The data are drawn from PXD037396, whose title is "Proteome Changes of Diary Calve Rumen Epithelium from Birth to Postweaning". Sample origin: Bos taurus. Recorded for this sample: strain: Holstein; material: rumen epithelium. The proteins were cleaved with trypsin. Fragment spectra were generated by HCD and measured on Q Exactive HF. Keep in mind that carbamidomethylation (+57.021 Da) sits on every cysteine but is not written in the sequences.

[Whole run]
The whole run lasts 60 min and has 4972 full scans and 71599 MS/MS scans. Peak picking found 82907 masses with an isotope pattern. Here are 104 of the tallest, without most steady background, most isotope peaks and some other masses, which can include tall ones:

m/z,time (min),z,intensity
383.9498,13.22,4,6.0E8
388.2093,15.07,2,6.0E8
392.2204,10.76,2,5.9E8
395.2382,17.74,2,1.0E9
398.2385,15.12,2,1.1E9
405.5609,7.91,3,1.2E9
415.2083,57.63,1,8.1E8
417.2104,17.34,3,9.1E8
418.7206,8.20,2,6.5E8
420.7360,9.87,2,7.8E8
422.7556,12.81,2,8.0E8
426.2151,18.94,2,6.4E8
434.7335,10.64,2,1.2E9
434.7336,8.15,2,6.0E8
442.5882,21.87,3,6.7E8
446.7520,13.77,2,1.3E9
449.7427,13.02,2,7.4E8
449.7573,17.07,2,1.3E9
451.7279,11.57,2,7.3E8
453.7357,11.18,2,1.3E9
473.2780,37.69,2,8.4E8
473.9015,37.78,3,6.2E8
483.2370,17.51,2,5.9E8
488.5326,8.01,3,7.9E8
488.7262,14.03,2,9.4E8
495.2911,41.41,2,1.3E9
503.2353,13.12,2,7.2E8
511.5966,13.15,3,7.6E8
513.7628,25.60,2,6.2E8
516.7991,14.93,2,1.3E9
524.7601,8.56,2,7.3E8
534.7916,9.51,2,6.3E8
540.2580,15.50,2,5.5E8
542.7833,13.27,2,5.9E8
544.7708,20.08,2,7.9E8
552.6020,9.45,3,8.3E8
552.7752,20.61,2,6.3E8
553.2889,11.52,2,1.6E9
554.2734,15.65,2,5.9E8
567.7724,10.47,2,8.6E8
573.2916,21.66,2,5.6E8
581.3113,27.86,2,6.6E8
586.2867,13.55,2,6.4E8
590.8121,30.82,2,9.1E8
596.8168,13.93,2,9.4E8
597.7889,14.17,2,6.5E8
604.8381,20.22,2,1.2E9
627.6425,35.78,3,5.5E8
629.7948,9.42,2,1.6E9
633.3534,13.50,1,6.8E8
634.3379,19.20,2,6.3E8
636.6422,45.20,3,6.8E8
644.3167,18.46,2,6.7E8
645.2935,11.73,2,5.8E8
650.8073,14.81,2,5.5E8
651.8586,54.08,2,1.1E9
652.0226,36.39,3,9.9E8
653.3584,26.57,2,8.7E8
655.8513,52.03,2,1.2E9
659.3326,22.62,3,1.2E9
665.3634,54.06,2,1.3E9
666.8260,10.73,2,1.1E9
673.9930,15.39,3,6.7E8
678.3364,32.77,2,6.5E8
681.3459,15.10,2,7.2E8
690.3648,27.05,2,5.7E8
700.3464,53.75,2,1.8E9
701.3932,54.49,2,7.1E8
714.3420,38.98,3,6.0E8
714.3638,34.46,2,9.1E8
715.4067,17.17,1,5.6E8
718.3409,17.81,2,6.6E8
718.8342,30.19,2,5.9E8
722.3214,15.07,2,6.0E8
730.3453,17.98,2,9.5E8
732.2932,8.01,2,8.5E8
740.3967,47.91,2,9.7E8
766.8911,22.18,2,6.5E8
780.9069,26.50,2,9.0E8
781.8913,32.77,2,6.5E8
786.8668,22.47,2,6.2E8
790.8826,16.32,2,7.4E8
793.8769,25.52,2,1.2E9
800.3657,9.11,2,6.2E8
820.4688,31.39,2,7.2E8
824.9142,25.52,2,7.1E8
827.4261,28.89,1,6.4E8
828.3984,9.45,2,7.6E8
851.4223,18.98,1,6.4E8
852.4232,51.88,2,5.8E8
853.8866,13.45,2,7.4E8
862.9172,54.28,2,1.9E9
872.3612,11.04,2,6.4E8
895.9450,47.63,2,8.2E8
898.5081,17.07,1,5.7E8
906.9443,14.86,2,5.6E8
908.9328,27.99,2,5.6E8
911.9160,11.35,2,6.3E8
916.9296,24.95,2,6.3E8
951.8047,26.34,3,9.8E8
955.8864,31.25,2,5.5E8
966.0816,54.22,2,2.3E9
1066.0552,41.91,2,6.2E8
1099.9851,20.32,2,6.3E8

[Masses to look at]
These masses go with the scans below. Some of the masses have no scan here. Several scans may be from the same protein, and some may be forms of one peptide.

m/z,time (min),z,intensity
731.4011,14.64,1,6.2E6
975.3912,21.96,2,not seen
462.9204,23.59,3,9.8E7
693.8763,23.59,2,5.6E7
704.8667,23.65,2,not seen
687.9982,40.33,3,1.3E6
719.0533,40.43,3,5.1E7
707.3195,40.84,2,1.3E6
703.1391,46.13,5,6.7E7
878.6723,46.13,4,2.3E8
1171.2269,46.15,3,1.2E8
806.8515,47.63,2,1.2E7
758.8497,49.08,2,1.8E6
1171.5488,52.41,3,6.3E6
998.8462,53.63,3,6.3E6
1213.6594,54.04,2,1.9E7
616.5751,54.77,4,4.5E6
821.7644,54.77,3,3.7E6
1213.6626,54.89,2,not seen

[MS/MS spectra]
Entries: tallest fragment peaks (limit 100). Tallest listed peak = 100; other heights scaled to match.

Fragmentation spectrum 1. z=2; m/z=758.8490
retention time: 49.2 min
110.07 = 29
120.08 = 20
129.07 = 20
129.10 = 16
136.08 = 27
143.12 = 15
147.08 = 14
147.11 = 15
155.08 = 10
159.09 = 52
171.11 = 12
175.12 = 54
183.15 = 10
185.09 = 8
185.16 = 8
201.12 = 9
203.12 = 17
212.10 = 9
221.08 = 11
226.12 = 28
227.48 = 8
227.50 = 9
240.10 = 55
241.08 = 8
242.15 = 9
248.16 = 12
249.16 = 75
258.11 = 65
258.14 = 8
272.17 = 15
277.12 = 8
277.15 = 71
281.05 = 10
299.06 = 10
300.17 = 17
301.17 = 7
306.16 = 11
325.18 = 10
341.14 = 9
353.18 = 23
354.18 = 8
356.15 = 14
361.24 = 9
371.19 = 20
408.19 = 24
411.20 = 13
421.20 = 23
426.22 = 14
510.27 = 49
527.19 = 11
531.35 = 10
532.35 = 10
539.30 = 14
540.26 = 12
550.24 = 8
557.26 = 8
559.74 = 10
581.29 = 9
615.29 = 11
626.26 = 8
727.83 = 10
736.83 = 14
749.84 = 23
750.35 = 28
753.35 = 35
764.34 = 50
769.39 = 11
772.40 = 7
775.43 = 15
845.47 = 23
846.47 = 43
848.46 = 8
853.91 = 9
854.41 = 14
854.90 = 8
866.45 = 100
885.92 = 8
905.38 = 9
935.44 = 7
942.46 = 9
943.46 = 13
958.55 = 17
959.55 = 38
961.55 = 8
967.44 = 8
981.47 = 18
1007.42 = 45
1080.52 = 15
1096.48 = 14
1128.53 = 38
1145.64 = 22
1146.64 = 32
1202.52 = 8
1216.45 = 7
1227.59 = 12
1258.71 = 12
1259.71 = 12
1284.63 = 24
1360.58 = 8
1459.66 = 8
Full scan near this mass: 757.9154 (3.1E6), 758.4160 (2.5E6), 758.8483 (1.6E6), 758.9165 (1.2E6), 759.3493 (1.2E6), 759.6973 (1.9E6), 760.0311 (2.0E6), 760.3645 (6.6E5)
Fragment ions:
imm. F 120.08
a2 143.12
b2 171.11
y1 175.12
b4 421.20
y4 510.27
b5 550.24
prec-H2O(2+) 749.84
y6 753.35
b7 764.34
y8 967.44
b9 1007.42
y9 1096.48
y10-NH3 1216.45
y12 1459.66
Putative peptide: GLIDEVDQDFTSR and a sodium ion in place of a proton (+21.982 Da), position not fixed by the fragments, high

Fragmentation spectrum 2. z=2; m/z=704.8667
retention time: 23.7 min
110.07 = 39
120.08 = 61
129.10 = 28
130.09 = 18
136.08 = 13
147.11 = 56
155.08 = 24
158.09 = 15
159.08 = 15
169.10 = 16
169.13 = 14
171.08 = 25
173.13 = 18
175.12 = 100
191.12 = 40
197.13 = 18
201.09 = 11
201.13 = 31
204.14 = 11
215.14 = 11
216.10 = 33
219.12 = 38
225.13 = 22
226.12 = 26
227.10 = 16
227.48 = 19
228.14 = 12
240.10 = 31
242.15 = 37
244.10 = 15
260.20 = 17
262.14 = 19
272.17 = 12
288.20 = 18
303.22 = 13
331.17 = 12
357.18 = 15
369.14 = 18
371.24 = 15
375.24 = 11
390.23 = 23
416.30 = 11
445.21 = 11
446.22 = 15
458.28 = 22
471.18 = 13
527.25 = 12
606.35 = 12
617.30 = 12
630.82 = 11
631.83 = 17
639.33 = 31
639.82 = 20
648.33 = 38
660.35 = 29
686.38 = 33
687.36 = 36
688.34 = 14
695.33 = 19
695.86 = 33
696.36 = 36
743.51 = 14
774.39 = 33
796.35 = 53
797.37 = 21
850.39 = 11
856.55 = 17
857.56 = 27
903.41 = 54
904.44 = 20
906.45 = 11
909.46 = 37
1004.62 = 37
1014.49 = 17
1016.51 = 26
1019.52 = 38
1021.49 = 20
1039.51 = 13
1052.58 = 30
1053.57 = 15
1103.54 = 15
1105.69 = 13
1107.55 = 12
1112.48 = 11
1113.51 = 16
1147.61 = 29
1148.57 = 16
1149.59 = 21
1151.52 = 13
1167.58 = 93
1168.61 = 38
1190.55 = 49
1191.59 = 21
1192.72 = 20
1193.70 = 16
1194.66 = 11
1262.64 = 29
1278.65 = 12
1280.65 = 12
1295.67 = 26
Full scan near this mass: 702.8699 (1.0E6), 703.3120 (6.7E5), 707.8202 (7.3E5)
Fragment ions:
y1-NH3 130.09
y1 147.11
b2-NH3 225.13
b2 242.15
y2 262.14
b3 357.18
y3 390.23
y4 527.25
b11(2+) 631.83
y11-H2O(2+) 639.33
y11-NH3(2+) 639.82
y11(2+) 648.33
prec-H2O(2+) 695.86
prec-NH3(2+) 696.36
b9 1019.52
y9 1052.58
b10 1147.61
y10-H2O 1149.59
y10 1167.58
b11 1262.64
y11-NH3 1278.65
y11 1295.67
Putative peptide: IQDAEIVLDKDK and a sodium ion in place of a proton (+21.982 Da), position not fixed by the fragments, high

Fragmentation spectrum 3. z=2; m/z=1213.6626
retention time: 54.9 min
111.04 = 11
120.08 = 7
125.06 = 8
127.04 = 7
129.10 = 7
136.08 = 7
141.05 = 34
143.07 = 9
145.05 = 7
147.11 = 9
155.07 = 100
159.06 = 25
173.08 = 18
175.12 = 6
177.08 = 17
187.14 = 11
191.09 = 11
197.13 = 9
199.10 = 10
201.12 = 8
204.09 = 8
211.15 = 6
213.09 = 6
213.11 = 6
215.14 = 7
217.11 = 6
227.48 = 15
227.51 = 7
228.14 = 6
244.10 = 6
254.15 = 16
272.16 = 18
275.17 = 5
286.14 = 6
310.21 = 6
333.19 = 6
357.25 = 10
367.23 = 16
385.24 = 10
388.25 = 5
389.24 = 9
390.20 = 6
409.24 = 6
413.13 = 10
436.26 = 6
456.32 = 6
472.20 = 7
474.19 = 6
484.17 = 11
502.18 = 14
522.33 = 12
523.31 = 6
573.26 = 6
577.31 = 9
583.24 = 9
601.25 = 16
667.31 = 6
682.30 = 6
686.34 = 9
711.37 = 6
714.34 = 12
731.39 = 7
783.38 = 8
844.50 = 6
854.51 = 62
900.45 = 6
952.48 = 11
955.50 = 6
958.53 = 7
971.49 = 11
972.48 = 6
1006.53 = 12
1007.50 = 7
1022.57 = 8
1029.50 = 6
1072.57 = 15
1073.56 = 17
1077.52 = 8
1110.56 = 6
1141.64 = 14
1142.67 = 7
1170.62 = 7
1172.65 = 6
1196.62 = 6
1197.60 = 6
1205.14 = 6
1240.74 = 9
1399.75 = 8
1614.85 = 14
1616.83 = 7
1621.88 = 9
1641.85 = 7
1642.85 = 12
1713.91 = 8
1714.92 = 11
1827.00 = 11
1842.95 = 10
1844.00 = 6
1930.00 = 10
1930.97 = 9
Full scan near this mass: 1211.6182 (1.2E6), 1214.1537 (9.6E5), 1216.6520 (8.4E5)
Fragment ions:
y1-H2O 129.10
y1 147.11
b3-H2O 254.15
b3 272.16
y2 275.17
a4 357.25
b4-H2O 367.23
b4 385.24
y3 388.25
y6 731.39
y8 958.53
y9 1072.57
prec-NH3(2+) 1205.14
y14 1641.85
y14 iso1 1642.85
Putative peptide: IGTIISSLNENLVNNLN(deam)DILQK, moderate or IGTIISSLNENLVNN(deam)LNDILQK, very low
These differ only in where the modification sits.

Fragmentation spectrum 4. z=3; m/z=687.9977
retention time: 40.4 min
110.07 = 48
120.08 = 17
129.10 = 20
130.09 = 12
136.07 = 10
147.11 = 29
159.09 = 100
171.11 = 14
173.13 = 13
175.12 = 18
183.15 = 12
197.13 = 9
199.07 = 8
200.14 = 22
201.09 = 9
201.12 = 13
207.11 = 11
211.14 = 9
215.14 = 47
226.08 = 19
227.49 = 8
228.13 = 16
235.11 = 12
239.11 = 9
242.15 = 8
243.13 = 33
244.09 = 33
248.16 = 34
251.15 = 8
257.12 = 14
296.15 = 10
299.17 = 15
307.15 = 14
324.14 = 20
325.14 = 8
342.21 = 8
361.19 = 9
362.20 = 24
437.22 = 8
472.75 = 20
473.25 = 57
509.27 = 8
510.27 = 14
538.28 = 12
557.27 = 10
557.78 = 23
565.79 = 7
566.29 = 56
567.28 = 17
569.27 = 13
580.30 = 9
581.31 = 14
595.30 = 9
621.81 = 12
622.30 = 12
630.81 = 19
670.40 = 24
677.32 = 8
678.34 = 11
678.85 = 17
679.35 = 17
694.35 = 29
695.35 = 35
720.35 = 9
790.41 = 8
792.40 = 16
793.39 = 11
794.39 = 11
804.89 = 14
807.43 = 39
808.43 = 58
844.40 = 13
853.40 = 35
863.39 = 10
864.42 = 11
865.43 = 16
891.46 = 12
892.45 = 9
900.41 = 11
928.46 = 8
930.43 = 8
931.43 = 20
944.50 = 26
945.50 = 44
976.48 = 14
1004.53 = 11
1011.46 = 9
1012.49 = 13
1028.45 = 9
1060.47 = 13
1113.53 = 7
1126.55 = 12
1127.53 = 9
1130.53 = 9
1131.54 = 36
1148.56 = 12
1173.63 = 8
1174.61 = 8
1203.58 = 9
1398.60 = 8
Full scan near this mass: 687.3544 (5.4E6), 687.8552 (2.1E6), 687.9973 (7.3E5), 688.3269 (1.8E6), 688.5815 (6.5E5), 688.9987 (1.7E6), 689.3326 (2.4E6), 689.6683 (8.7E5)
Fragment ions:
imm. F 120.08
y1-H2O 129.10
y1-NH3 130.09
y1 147.11
b2-H2O 226.08
b2 244.09
y2 307.15
y15(3+) 569.27
y14(2+) 804.89
y15-H2O(2+) 844.40
y15(2+) 853.40
y12 1398.60
Putative peptide: ENLPPLTADFAEDKDVCK, low

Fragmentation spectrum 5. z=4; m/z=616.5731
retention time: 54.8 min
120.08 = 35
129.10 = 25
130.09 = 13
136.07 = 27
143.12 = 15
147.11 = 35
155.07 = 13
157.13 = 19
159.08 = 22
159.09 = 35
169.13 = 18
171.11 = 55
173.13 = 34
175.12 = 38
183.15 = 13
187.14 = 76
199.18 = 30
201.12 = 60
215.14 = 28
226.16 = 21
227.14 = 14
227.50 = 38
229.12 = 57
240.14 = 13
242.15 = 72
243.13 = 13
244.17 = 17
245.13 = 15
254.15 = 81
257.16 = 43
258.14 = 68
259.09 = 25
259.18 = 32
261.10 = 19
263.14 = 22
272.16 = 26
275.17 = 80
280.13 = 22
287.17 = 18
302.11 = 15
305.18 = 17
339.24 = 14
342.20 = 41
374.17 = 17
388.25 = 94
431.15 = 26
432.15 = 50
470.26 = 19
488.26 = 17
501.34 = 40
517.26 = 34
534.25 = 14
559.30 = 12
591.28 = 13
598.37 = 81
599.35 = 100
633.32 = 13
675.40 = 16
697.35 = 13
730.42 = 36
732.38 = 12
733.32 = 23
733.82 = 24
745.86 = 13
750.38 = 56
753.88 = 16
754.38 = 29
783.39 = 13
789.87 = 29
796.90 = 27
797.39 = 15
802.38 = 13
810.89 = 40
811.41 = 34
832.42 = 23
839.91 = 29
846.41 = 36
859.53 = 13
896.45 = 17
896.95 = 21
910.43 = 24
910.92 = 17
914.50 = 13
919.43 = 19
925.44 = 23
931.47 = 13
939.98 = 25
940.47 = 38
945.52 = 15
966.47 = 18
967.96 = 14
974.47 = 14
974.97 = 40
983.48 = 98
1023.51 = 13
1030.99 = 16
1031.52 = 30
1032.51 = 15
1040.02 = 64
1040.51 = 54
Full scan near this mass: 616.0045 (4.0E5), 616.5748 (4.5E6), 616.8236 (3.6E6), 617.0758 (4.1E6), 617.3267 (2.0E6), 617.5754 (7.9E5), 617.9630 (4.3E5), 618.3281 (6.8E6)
Fragment ions:
y1-H2O 129.10
y1-NH3 130.09
a2 143.12
y1 147.11
b2 171.11
a3 244.17
b3-H2O 254.15
y2-H2O 257.16
y2-NH3 258.14
b3 272.16
y2 275.17
DIL internal 342.20
y3 388.25
y8-H2O(2+) 470.26
y4 501.34
y5-NH3 599.35
y6 730.42
y14(2+) 839.91
y15(2+) 896.45
y15(2+) iso1 896.95
y16-NH3(2+) 931.47
y16(2+) 939.98
y16(2+) iso1 940.47
y17-H2O(2+) 974.47
y17-NH3(2+) 974.97
y17(2+) 983.48
y18-NH3(2+) 1031.52
y18(2+) 1040.02
Putative peptide: IGTIISSLNENLVNNLNDILQK, carrying a calcium ion in place of two protons (+37.947 Da) at an undetermined site, high

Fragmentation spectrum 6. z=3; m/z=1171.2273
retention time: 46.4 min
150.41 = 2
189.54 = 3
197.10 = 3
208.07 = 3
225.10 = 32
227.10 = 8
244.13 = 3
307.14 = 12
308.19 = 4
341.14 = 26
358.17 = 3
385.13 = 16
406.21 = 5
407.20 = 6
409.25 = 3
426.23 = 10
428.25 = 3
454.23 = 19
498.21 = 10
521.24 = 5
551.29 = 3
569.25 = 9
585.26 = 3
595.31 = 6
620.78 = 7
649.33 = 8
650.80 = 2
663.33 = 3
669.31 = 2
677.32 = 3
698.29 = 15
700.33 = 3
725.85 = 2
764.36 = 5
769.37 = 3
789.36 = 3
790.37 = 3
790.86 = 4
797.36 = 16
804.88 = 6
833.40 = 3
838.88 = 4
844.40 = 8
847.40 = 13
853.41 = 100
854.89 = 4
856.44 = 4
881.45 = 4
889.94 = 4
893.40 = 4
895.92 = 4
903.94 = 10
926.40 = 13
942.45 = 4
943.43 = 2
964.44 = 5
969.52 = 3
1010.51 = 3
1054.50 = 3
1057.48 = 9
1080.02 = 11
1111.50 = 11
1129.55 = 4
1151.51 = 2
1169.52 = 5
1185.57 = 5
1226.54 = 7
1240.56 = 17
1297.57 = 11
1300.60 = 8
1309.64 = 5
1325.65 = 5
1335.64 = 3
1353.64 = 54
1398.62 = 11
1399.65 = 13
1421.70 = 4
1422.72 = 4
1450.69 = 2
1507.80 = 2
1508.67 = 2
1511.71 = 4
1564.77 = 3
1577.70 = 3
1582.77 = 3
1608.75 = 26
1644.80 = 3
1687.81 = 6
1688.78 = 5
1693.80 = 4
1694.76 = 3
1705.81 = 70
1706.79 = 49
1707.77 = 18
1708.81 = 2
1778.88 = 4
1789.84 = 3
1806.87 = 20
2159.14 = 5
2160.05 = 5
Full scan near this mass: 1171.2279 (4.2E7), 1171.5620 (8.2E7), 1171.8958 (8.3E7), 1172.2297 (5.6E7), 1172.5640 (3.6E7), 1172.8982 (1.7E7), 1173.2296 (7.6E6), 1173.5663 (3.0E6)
Fragment ions:
a2 197.10
b2 225.10
PE internal 227.10
KD internal 244.13
y2 307.14
LPP internal 308.19
PEN internal 341.14
b3 385.13
y3 406.21
KDAI internal 428.25
IPEN internal 454.23
b4 498.21
y4 521.24
b5 569.25
b10(2+) 585.26
PPLTAD internal 595.31
b11(2+) 620.78
y5 649.33
b12(2+) 677.32
b6 698.29
b13(2+) 725.85
y6 764.36
a7 769.37
b14(2+) 790.37
b7 797.36
y14(2+) 804.88
b15-NH3(2+) 838.88
y15-H2O(2+) 844.40
b15(2+) 847.40
y15(2+) 853.41
y7 893.40
b16(2+) 903.94
b8 926.40
y8 964.44
b9 1054.50
y19(2+) 1080.02
y9 1111.50
b10-H2O 1151.51
b10 1169.52
y10 1226.54
b11 1240.56
y11 1297.57
a12 1325.65
b12-H2O 1335.64
b12 1353.64
y12 1398.62
b13 1450.69
y13 1511.71
y14 1608.75
y15-H2O 1687.81
y15-NH3 1688.78
b15 1693.80
y15 1705.81
a16 1778.88
b16-NH3 1789.84
b16 1806.87
Putative peptide: SHCIAEVEKDAIPENLPPLTADFAEDKDVCK, very high

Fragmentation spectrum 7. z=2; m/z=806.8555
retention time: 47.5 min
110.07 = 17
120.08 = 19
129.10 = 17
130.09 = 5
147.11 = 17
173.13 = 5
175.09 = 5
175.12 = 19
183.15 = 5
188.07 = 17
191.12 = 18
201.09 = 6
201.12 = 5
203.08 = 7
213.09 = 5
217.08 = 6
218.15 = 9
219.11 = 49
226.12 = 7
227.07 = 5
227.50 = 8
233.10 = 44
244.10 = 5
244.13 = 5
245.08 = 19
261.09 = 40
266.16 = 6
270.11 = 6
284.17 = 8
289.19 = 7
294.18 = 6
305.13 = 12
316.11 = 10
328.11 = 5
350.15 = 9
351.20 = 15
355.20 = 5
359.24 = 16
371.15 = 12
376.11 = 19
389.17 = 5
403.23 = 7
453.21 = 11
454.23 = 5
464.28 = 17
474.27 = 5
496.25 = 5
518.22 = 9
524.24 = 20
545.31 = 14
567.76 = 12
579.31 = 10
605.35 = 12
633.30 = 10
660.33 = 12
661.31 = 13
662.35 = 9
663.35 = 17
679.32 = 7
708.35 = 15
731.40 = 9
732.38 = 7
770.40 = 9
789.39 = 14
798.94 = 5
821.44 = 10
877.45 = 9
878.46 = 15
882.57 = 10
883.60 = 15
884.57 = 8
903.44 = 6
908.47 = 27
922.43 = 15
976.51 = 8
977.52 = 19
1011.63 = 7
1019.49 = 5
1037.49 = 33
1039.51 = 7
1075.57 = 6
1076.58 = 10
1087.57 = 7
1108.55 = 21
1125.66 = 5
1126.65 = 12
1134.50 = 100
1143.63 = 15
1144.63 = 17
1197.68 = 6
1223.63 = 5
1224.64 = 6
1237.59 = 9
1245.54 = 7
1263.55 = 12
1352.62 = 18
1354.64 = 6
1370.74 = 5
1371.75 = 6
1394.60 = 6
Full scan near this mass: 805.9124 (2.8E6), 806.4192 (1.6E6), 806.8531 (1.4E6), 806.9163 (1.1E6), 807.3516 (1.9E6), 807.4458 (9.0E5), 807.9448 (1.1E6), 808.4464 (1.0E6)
Fragment ions:
imm. F 120.08
y1-H2O 129.10
y1-NH3 130.09
y1 147.11
a2 233.10
b2 261.09
y2 294.18
y3 351.20
b3 376.11
y4 464.28
y5 579.31
y6 708.35
y7 821.44
y8 908.47
y9-H2O 1019.49
y10 1108.55
y11 1237.59
y12 1352.62
Putative peptide: MEDEAESLEDLGFK, very high

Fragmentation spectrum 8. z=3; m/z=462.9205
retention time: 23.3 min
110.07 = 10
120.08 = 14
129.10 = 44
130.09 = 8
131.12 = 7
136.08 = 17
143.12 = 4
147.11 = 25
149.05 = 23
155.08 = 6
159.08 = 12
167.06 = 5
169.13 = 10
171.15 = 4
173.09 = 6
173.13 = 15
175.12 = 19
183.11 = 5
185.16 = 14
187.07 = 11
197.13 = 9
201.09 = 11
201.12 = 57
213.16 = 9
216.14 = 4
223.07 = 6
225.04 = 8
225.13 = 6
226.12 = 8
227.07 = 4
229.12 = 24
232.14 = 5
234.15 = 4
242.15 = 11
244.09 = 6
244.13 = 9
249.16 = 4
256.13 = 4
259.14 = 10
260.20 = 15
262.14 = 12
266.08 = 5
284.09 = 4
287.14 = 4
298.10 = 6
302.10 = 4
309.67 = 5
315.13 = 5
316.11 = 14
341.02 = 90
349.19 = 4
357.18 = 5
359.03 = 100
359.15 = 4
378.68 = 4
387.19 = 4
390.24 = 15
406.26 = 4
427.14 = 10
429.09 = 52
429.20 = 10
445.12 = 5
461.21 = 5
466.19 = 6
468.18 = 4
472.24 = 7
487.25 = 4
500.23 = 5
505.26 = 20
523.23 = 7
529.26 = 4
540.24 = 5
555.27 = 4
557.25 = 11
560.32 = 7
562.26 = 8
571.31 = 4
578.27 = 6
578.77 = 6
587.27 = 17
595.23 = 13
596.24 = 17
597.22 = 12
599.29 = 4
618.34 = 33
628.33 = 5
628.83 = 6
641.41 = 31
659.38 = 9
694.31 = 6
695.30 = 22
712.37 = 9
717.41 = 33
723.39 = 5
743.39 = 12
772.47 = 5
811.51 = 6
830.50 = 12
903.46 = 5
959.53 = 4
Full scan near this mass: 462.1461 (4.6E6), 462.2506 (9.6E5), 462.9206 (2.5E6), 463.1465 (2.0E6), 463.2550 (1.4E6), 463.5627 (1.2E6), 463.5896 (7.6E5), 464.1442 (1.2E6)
Against scan 2, the neutral mass is about 21.98 Da lighter. Shared peaks include that scan's b2, b3, y1, y2 and y3. Moved by the same mass: that scan's y4 to 505.26.
Fragment ions:
y1-H2O 129.10
y1-NH3 130.09
y1 147.11
b2-NH3 225.13
b2 242.15
y2-H2O 244.13
y2 262.14
y5(2+) 309.67
b3 357.18
y3 390.24
y4-H2O 487.25
y4 505.26
a5 529.26
b5 557.25
y5 618.34
y11-H2O(2+) 628.33
y11-NH3(2+) 628.83
y6 717.41
y7 830.50
y8 959.53
Putative peptide: IQDAEIVLDKDK, very high

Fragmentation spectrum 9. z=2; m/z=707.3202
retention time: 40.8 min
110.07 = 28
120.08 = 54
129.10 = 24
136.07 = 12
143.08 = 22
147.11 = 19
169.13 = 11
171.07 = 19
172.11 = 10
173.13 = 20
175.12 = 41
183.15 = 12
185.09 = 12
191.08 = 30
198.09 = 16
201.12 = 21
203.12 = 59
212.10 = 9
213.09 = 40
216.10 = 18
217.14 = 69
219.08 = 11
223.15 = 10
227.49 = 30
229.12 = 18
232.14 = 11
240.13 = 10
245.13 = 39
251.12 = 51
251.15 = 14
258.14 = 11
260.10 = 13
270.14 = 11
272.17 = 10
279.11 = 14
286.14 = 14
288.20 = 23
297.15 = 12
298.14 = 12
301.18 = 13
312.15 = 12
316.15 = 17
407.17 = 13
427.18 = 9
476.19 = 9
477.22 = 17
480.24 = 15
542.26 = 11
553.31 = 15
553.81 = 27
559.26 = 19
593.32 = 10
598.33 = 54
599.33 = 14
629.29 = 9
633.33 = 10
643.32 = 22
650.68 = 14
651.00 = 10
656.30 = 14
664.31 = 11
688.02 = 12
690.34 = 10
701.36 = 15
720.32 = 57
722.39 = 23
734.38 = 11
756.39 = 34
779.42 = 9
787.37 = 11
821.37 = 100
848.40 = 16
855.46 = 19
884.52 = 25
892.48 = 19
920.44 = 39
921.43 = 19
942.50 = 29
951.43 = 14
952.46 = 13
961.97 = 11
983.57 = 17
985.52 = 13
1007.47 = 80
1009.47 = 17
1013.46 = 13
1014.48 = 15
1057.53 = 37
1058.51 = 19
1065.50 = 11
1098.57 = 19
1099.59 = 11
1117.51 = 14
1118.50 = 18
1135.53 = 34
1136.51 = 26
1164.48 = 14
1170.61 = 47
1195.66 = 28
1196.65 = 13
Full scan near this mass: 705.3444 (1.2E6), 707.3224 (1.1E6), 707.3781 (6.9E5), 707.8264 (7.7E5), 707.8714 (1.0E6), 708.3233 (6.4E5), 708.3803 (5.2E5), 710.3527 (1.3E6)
Fragment ions:
imm. F 120.08
y1 175.12
y2 232.14
VTG-H2O internal 240.13
a2 251.12
VTG internal 258.14
b2 279.11
b3 407.17
b4-H2O 476.19
y4 477.22
y10-H2O(2+) 559.26
y6 720.32
y7 821.37
y8 920.44
y9 1007.47
y10-H2O 1117.51
y10-NH3 1118.50
y10 1135.53
b10-H2O 1164.48
Putative peptide: FMQSVTGWNMGR, very high
Probably mixed in: MLLDSVLTTHER [z=2] - b2 245.13, y4 542.26, y6 756.39, y8 942.50, y10 1170.61

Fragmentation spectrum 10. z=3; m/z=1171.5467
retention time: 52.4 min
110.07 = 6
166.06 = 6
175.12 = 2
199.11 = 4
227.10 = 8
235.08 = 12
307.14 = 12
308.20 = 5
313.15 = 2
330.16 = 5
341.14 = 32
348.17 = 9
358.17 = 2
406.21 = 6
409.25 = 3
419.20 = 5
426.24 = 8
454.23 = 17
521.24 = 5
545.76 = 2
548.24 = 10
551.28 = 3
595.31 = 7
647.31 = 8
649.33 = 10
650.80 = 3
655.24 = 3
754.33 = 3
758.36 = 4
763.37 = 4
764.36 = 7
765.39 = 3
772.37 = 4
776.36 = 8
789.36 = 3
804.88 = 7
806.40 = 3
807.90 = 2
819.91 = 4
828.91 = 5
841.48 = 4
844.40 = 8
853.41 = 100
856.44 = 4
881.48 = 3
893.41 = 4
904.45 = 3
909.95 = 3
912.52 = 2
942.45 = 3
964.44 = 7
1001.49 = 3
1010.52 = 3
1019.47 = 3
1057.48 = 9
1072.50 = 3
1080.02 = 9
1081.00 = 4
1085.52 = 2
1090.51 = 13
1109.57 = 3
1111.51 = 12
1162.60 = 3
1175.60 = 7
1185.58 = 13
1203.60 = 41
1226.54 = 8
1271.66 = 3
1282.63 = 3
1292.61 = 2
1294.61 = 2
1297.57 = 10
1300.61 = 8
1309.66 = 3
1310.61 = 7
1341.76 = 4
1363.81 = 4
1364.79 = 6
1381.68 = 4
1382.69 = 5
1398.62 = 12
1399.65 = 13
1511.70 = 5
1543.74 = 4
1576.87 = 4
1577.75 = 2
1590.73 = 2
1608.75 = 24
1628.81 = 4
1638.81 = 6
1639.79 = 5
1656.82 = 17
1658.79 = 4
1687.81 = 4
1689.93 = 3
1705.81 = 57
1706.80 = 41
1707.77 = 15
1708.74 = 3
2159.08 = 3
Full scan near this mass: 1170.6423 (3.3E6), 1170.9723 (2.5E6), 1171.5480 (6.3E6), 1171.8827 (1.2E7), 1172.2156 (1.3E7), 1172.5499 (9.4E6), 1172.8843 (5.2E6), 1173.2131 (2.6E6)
Fragment ions:
imm. H 110.07
y2 307.14
LPP internal 308.20
PEN internal 341.14
y3 406.21
IPEN internal 454.23
y4 521.24
PENLP internal 551.28
PPLTAD internal 595.31
y5 649.33
y6 764.36
y14(2+) 804.88
y15-H2O(2+) 844.40
y15(2+) 853.41
y7 893.41
y16(2+) 909.95
y8 964.44
y19(2+) 1080.02
y9 1111.51
y10 1226.54
y11 1297.57
y12 1398.62
y13 1511.70
y14-H2O 1590.73
y14 1608.75
y15-H2O 1687.81
y15 1705.81
Putative peptide: SHCIAEVEKDAIPENLPPLTADFAEDKDVCK isolated at M+1, very low or SHCIAEVEKDAIPEN(deam)LPPLTADFAEDKDVCK, very low
A deamidated peptide is hard to tell from a heavier isotope of the unmodified one.

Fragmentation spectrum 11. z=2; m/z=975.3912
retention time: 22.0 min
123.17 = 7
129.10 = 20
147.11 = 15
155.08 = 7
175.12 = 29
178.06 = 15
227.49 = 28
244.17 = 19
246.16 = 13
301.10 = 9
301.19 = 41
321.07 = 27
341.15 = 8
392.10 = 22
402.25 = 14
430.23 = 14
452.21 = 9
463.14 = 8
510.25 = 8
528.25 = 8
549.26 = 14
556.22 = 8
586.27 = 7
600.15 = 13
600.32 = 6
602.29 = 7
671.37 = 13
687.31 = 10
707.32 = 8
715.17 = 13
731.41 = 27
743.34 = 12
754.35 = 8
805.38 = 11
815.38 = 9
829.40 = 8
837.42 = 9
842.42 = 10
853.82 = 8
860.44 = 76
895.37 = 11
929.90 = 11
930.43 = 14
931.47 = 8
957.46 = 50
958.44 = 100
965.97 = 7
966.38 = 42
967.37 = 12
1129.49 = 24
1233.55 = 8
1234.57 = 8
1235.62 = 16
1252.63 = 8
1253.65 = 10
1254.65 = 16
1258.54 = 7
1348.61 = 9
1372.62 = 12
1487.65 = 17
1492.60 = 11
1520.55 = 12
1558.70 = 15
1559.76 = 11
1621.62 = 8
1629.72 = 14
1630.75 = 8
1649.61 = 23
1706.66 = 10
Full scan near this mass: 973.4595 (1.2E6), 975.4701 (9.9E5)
Fragment ions:
y1-H2O 129.10
y1 147.11
y2 244.17
y3 301.19
b2 321.07
b3 392.10
y4 430.23
b4 463.14
b6 715.17
b15(2+) 853.82
y16(2+) 895.37
prec-H2O(2+) 966.38
y11 1235.62
y12 1372.62
y13 1487.65
b13 1520.55
y14 1558.70
y15 1629.72
b14 1649.61
Putative peptide: CCAADDKEACFAVEGPK and a sodium ion in place of a proton (+21.982 Da), position not fixed by the fragments, high

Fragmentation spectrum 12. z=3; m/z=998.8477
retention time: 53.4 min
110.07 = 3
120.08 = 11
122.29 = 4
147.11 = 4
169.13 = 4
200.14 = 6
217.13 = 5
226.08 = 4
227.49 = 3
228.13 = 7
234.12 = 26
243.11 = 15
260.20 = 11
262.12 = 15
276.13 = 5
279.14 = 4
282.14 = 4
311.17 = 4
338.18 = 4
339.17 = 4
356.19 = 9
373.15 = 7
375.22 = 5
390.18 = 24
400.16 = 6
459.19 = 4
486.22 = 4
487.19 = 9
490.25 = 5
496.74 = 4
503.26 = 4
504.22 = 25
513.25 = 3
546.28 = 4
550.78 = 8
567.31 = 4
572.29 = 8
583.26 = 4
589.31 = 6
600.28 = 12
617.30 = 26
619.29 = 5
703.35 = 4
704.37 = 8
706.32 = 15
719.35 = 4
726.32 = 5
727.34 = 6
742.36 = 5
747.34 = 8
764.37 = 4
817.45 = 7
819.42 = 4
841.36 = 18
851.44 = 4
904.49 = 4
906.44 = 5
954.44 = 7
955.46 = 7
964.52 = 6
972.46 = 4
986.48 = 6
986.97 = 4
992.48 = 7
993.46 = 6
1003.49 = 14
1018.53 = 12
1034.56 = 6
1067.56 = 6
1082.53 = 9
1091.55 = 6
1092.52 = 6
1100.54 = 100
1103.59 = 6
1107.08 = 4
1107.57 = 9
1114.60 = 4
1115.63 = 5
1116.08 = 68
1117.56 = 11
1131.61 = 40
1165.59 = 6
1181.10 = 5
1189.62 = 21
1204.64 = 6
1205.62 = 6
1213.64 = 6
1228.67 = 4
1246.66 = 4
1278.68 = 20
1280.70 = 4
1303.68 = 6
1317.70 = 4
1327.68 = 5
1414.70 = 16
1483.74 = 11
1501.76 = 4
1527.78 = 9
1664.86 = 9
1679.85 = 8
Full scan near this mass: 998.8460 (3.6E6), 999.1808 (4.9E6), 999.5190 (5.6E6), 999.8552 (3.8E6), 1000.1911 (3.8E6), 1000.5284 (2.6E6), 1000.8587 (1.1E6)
Fragment ions:
imm. H 110.07
imm. F 120.08
y1 147.11
NI-CO internal 200.14
NI internal 228.13
a2 234.12
QN internal 243.11
y2 260.20
b2 262.12
FQ internal 276.13
PPS internal 282.14
HLS internal 338.18
QNI internal 356.19
b3-NH3 373.15
y3 375.22
b3 390.18
b4-NH3 487.19
y4 490.25
FQNI internal 503.26
b4 504.22
y10(2+) 550.78
PPSATL internal 567.31
a5 589.31
b5-NH3 600.28
b5 617.30
y5 619.29
y6 706.32
b6-NH3 747.34
b6 764.37
y7 819.42
y8 906.44
y9 1003.49
y20(2+) 1067.56
y10-H2O 1082.53
y10 1100.54
y21-H2O(2+) 1107.08
y21-NH3(2+) 1107.57
y21(2+) 1116.08
y22-NH3(2+) 1181.10
y22(2+) 1189.62
y11 1213.64
y12 1327.68
y13 1414.70
y14 1527.78
y15 1664.86
Putative peptide: NFQNIFPPSATLHLSNIPPSISEDDLK, very high

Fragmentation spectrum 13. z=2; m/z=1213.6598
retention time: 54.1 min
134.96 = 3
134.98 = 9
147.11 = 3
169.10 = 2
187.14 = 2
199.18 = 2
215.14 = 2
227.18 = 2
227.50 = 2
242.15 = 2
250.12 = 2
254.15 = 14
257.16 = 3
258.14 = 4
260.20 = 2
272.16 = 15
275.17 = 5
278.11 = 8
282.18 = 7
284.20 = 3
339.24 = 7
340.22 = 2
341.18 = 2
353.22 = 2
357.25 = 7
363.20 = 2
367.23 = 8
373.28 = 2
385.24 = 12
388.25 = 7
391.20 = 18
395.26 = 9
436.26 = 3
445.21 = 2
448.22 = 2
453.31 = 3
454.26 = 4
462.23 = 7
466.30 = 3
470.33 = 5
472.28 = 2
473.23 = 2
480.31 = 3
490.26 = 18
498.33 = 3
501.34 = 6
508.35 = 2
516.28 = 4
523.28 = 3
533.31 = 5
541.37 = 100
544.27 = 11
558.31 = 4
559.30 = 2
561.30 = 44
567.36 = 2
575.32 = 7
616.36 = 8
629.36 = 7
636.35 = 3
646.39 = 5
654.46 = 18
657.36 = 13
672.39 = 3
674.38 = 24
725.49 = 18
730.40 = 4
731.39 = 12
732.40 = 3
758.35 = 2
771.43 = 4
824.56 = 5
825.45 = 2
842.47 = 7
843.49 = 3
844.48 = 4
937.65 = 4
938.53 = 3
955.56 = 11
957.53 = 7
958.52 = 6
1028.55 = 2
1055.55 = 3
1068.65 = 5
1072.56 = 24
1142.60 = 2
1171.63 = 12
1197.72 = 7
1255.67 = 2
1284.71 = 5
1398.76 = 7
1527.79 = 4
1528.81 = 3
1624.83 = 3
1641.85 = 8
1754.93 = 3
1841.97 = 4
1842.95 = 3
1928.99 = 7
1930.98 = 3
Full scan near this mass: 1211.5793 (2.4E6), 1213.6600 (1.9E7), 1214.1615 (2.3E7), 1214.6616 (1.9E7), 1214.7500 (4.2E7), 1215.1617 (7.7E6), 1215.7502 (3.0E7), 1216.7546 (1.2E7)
Compared with scan 5, the neutral mass is about 36.96 Da lighter. Shared peaks include that scan's b3, y1, y2, y3 and y4.
Fragment ions:
y1 147.11
b3-H2O 254.15
y2-H2O 257.16
y2-NH3 258.14
b3 272.16
y2 275.17
a4 357.25
b4-H2O 367.23
b4 385.24
y3 388.25
a5 470.33
b5-H2O 480.31
b5 498.33
y4 501.34
b6-H2O 567.36
y5 616.36
b7 672.39
y6 731.39
y7 844.48
y8 958.52
b10 1028.55
y9-NH3 1055.55
y9 1072.56
b11 1142.60
y10 1171.63
y11 1284.71
y12 1398.76
y13 1527.79
y14-NH3 1624.83
y14 1641.85
y15 1754.93
y16 1841.97
y17 1928.99
Putative peptide: IGTIISSLNENLVNNLN(deam)DILQK, moderate or IGTIISSLNENLVN(deam)NLNDILQK, very low or IGTIISSLNENLVNN(deam)LNDILQK, very low
These differ only in where the modification sits.

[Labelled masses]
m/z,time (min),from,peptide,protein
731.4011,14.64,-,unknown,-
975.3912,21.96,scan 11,CCAADDKEACFAVEGPK + a sodium ion in place of a proton (+21.982 Da) (site open),ALB
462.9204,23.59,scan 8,IQDAEIVLDKDK,BSP30C
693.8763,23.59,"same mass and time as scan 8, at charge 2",IQDAEIVLDKDK,BSP30C
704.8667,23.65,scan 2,IQDAEIVLDKDK with a sodium ion in place of a proton (+21.982 Da) (unlocalised),BSP30C
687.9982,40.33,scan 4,ENLPPLTADFAEDKDVCK (uncertain),"ALB, if the peptide is right"
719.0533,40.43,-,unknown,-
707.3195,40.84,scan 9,FMQSVTGWNMGR,AGT
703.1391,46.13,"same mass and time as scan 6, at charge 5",SHCIAEVEKDAIPENLPPLTADFAEDKDVCK,ALB
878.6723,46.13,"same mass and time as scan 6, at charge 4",SHCIAEVEKDAIPENLPPLTADFAEDKDVCK,ALB
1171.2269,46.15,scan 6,SHCIAEVEKDAIPENLPPLTADFAEDKDVCK,ALB
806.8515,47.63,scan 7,MEDEAESLEDLGFK,FGA
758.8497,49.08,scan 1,GLIDEVDQDFTSR with a sodium ion in place of a proton (+21.982 Da) (unlocalised),FGA
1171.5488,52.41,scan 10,SHCIAEVEKDAIPENLPPLTADFAEDKDVCK isolated at M+1 (only a guess),"ALB, if the peptide is right"
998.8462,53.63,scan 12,NFQNIFPPSATLHLSNIPPSISEDDLK,PTBP1
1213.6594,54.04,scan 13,IGTIISSLNENLVNNLN(deam)DILQK (site uncertain),BSP30C
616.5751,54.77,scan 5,IGTIISSLNENLVNNLNDILQK with a calcium ion in place of two protons (+37.947 Da) (unlocalised),BSP30C
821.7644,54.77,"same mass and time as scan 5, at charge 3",IGTIISSLNENLVNNLNDILQK with a calcium ion in place of two protons (+37.947 Da) (unlocalised),BSP30C
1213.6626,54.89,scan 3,IGTIISSLNENLVNNLN(deam)DILQK (uncertain),"BSP30C, if the peptide is right"

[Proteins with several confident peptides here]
- Scans 1 and 7: 2 peptides of Fibrinogen alpha chain (FGA, P02672). These scans cover residues 75-87 and 572-585 of its 615 residues.
- Scans 2, 5, 8 and 13: 2 peptides of BPI fold containing family A, member 2C (BSP30C, Q0PH99). These scans cover residues 78-89 and 223-244 of its 251 residues. Scan 3 may belong here too.
- Scans 6 and 11: 2 peptides of Albumin (ALB, P02769). These scans cover residues 310-340 and 581-597 of its 607 residues. Scans 4 and 10 may belong here too.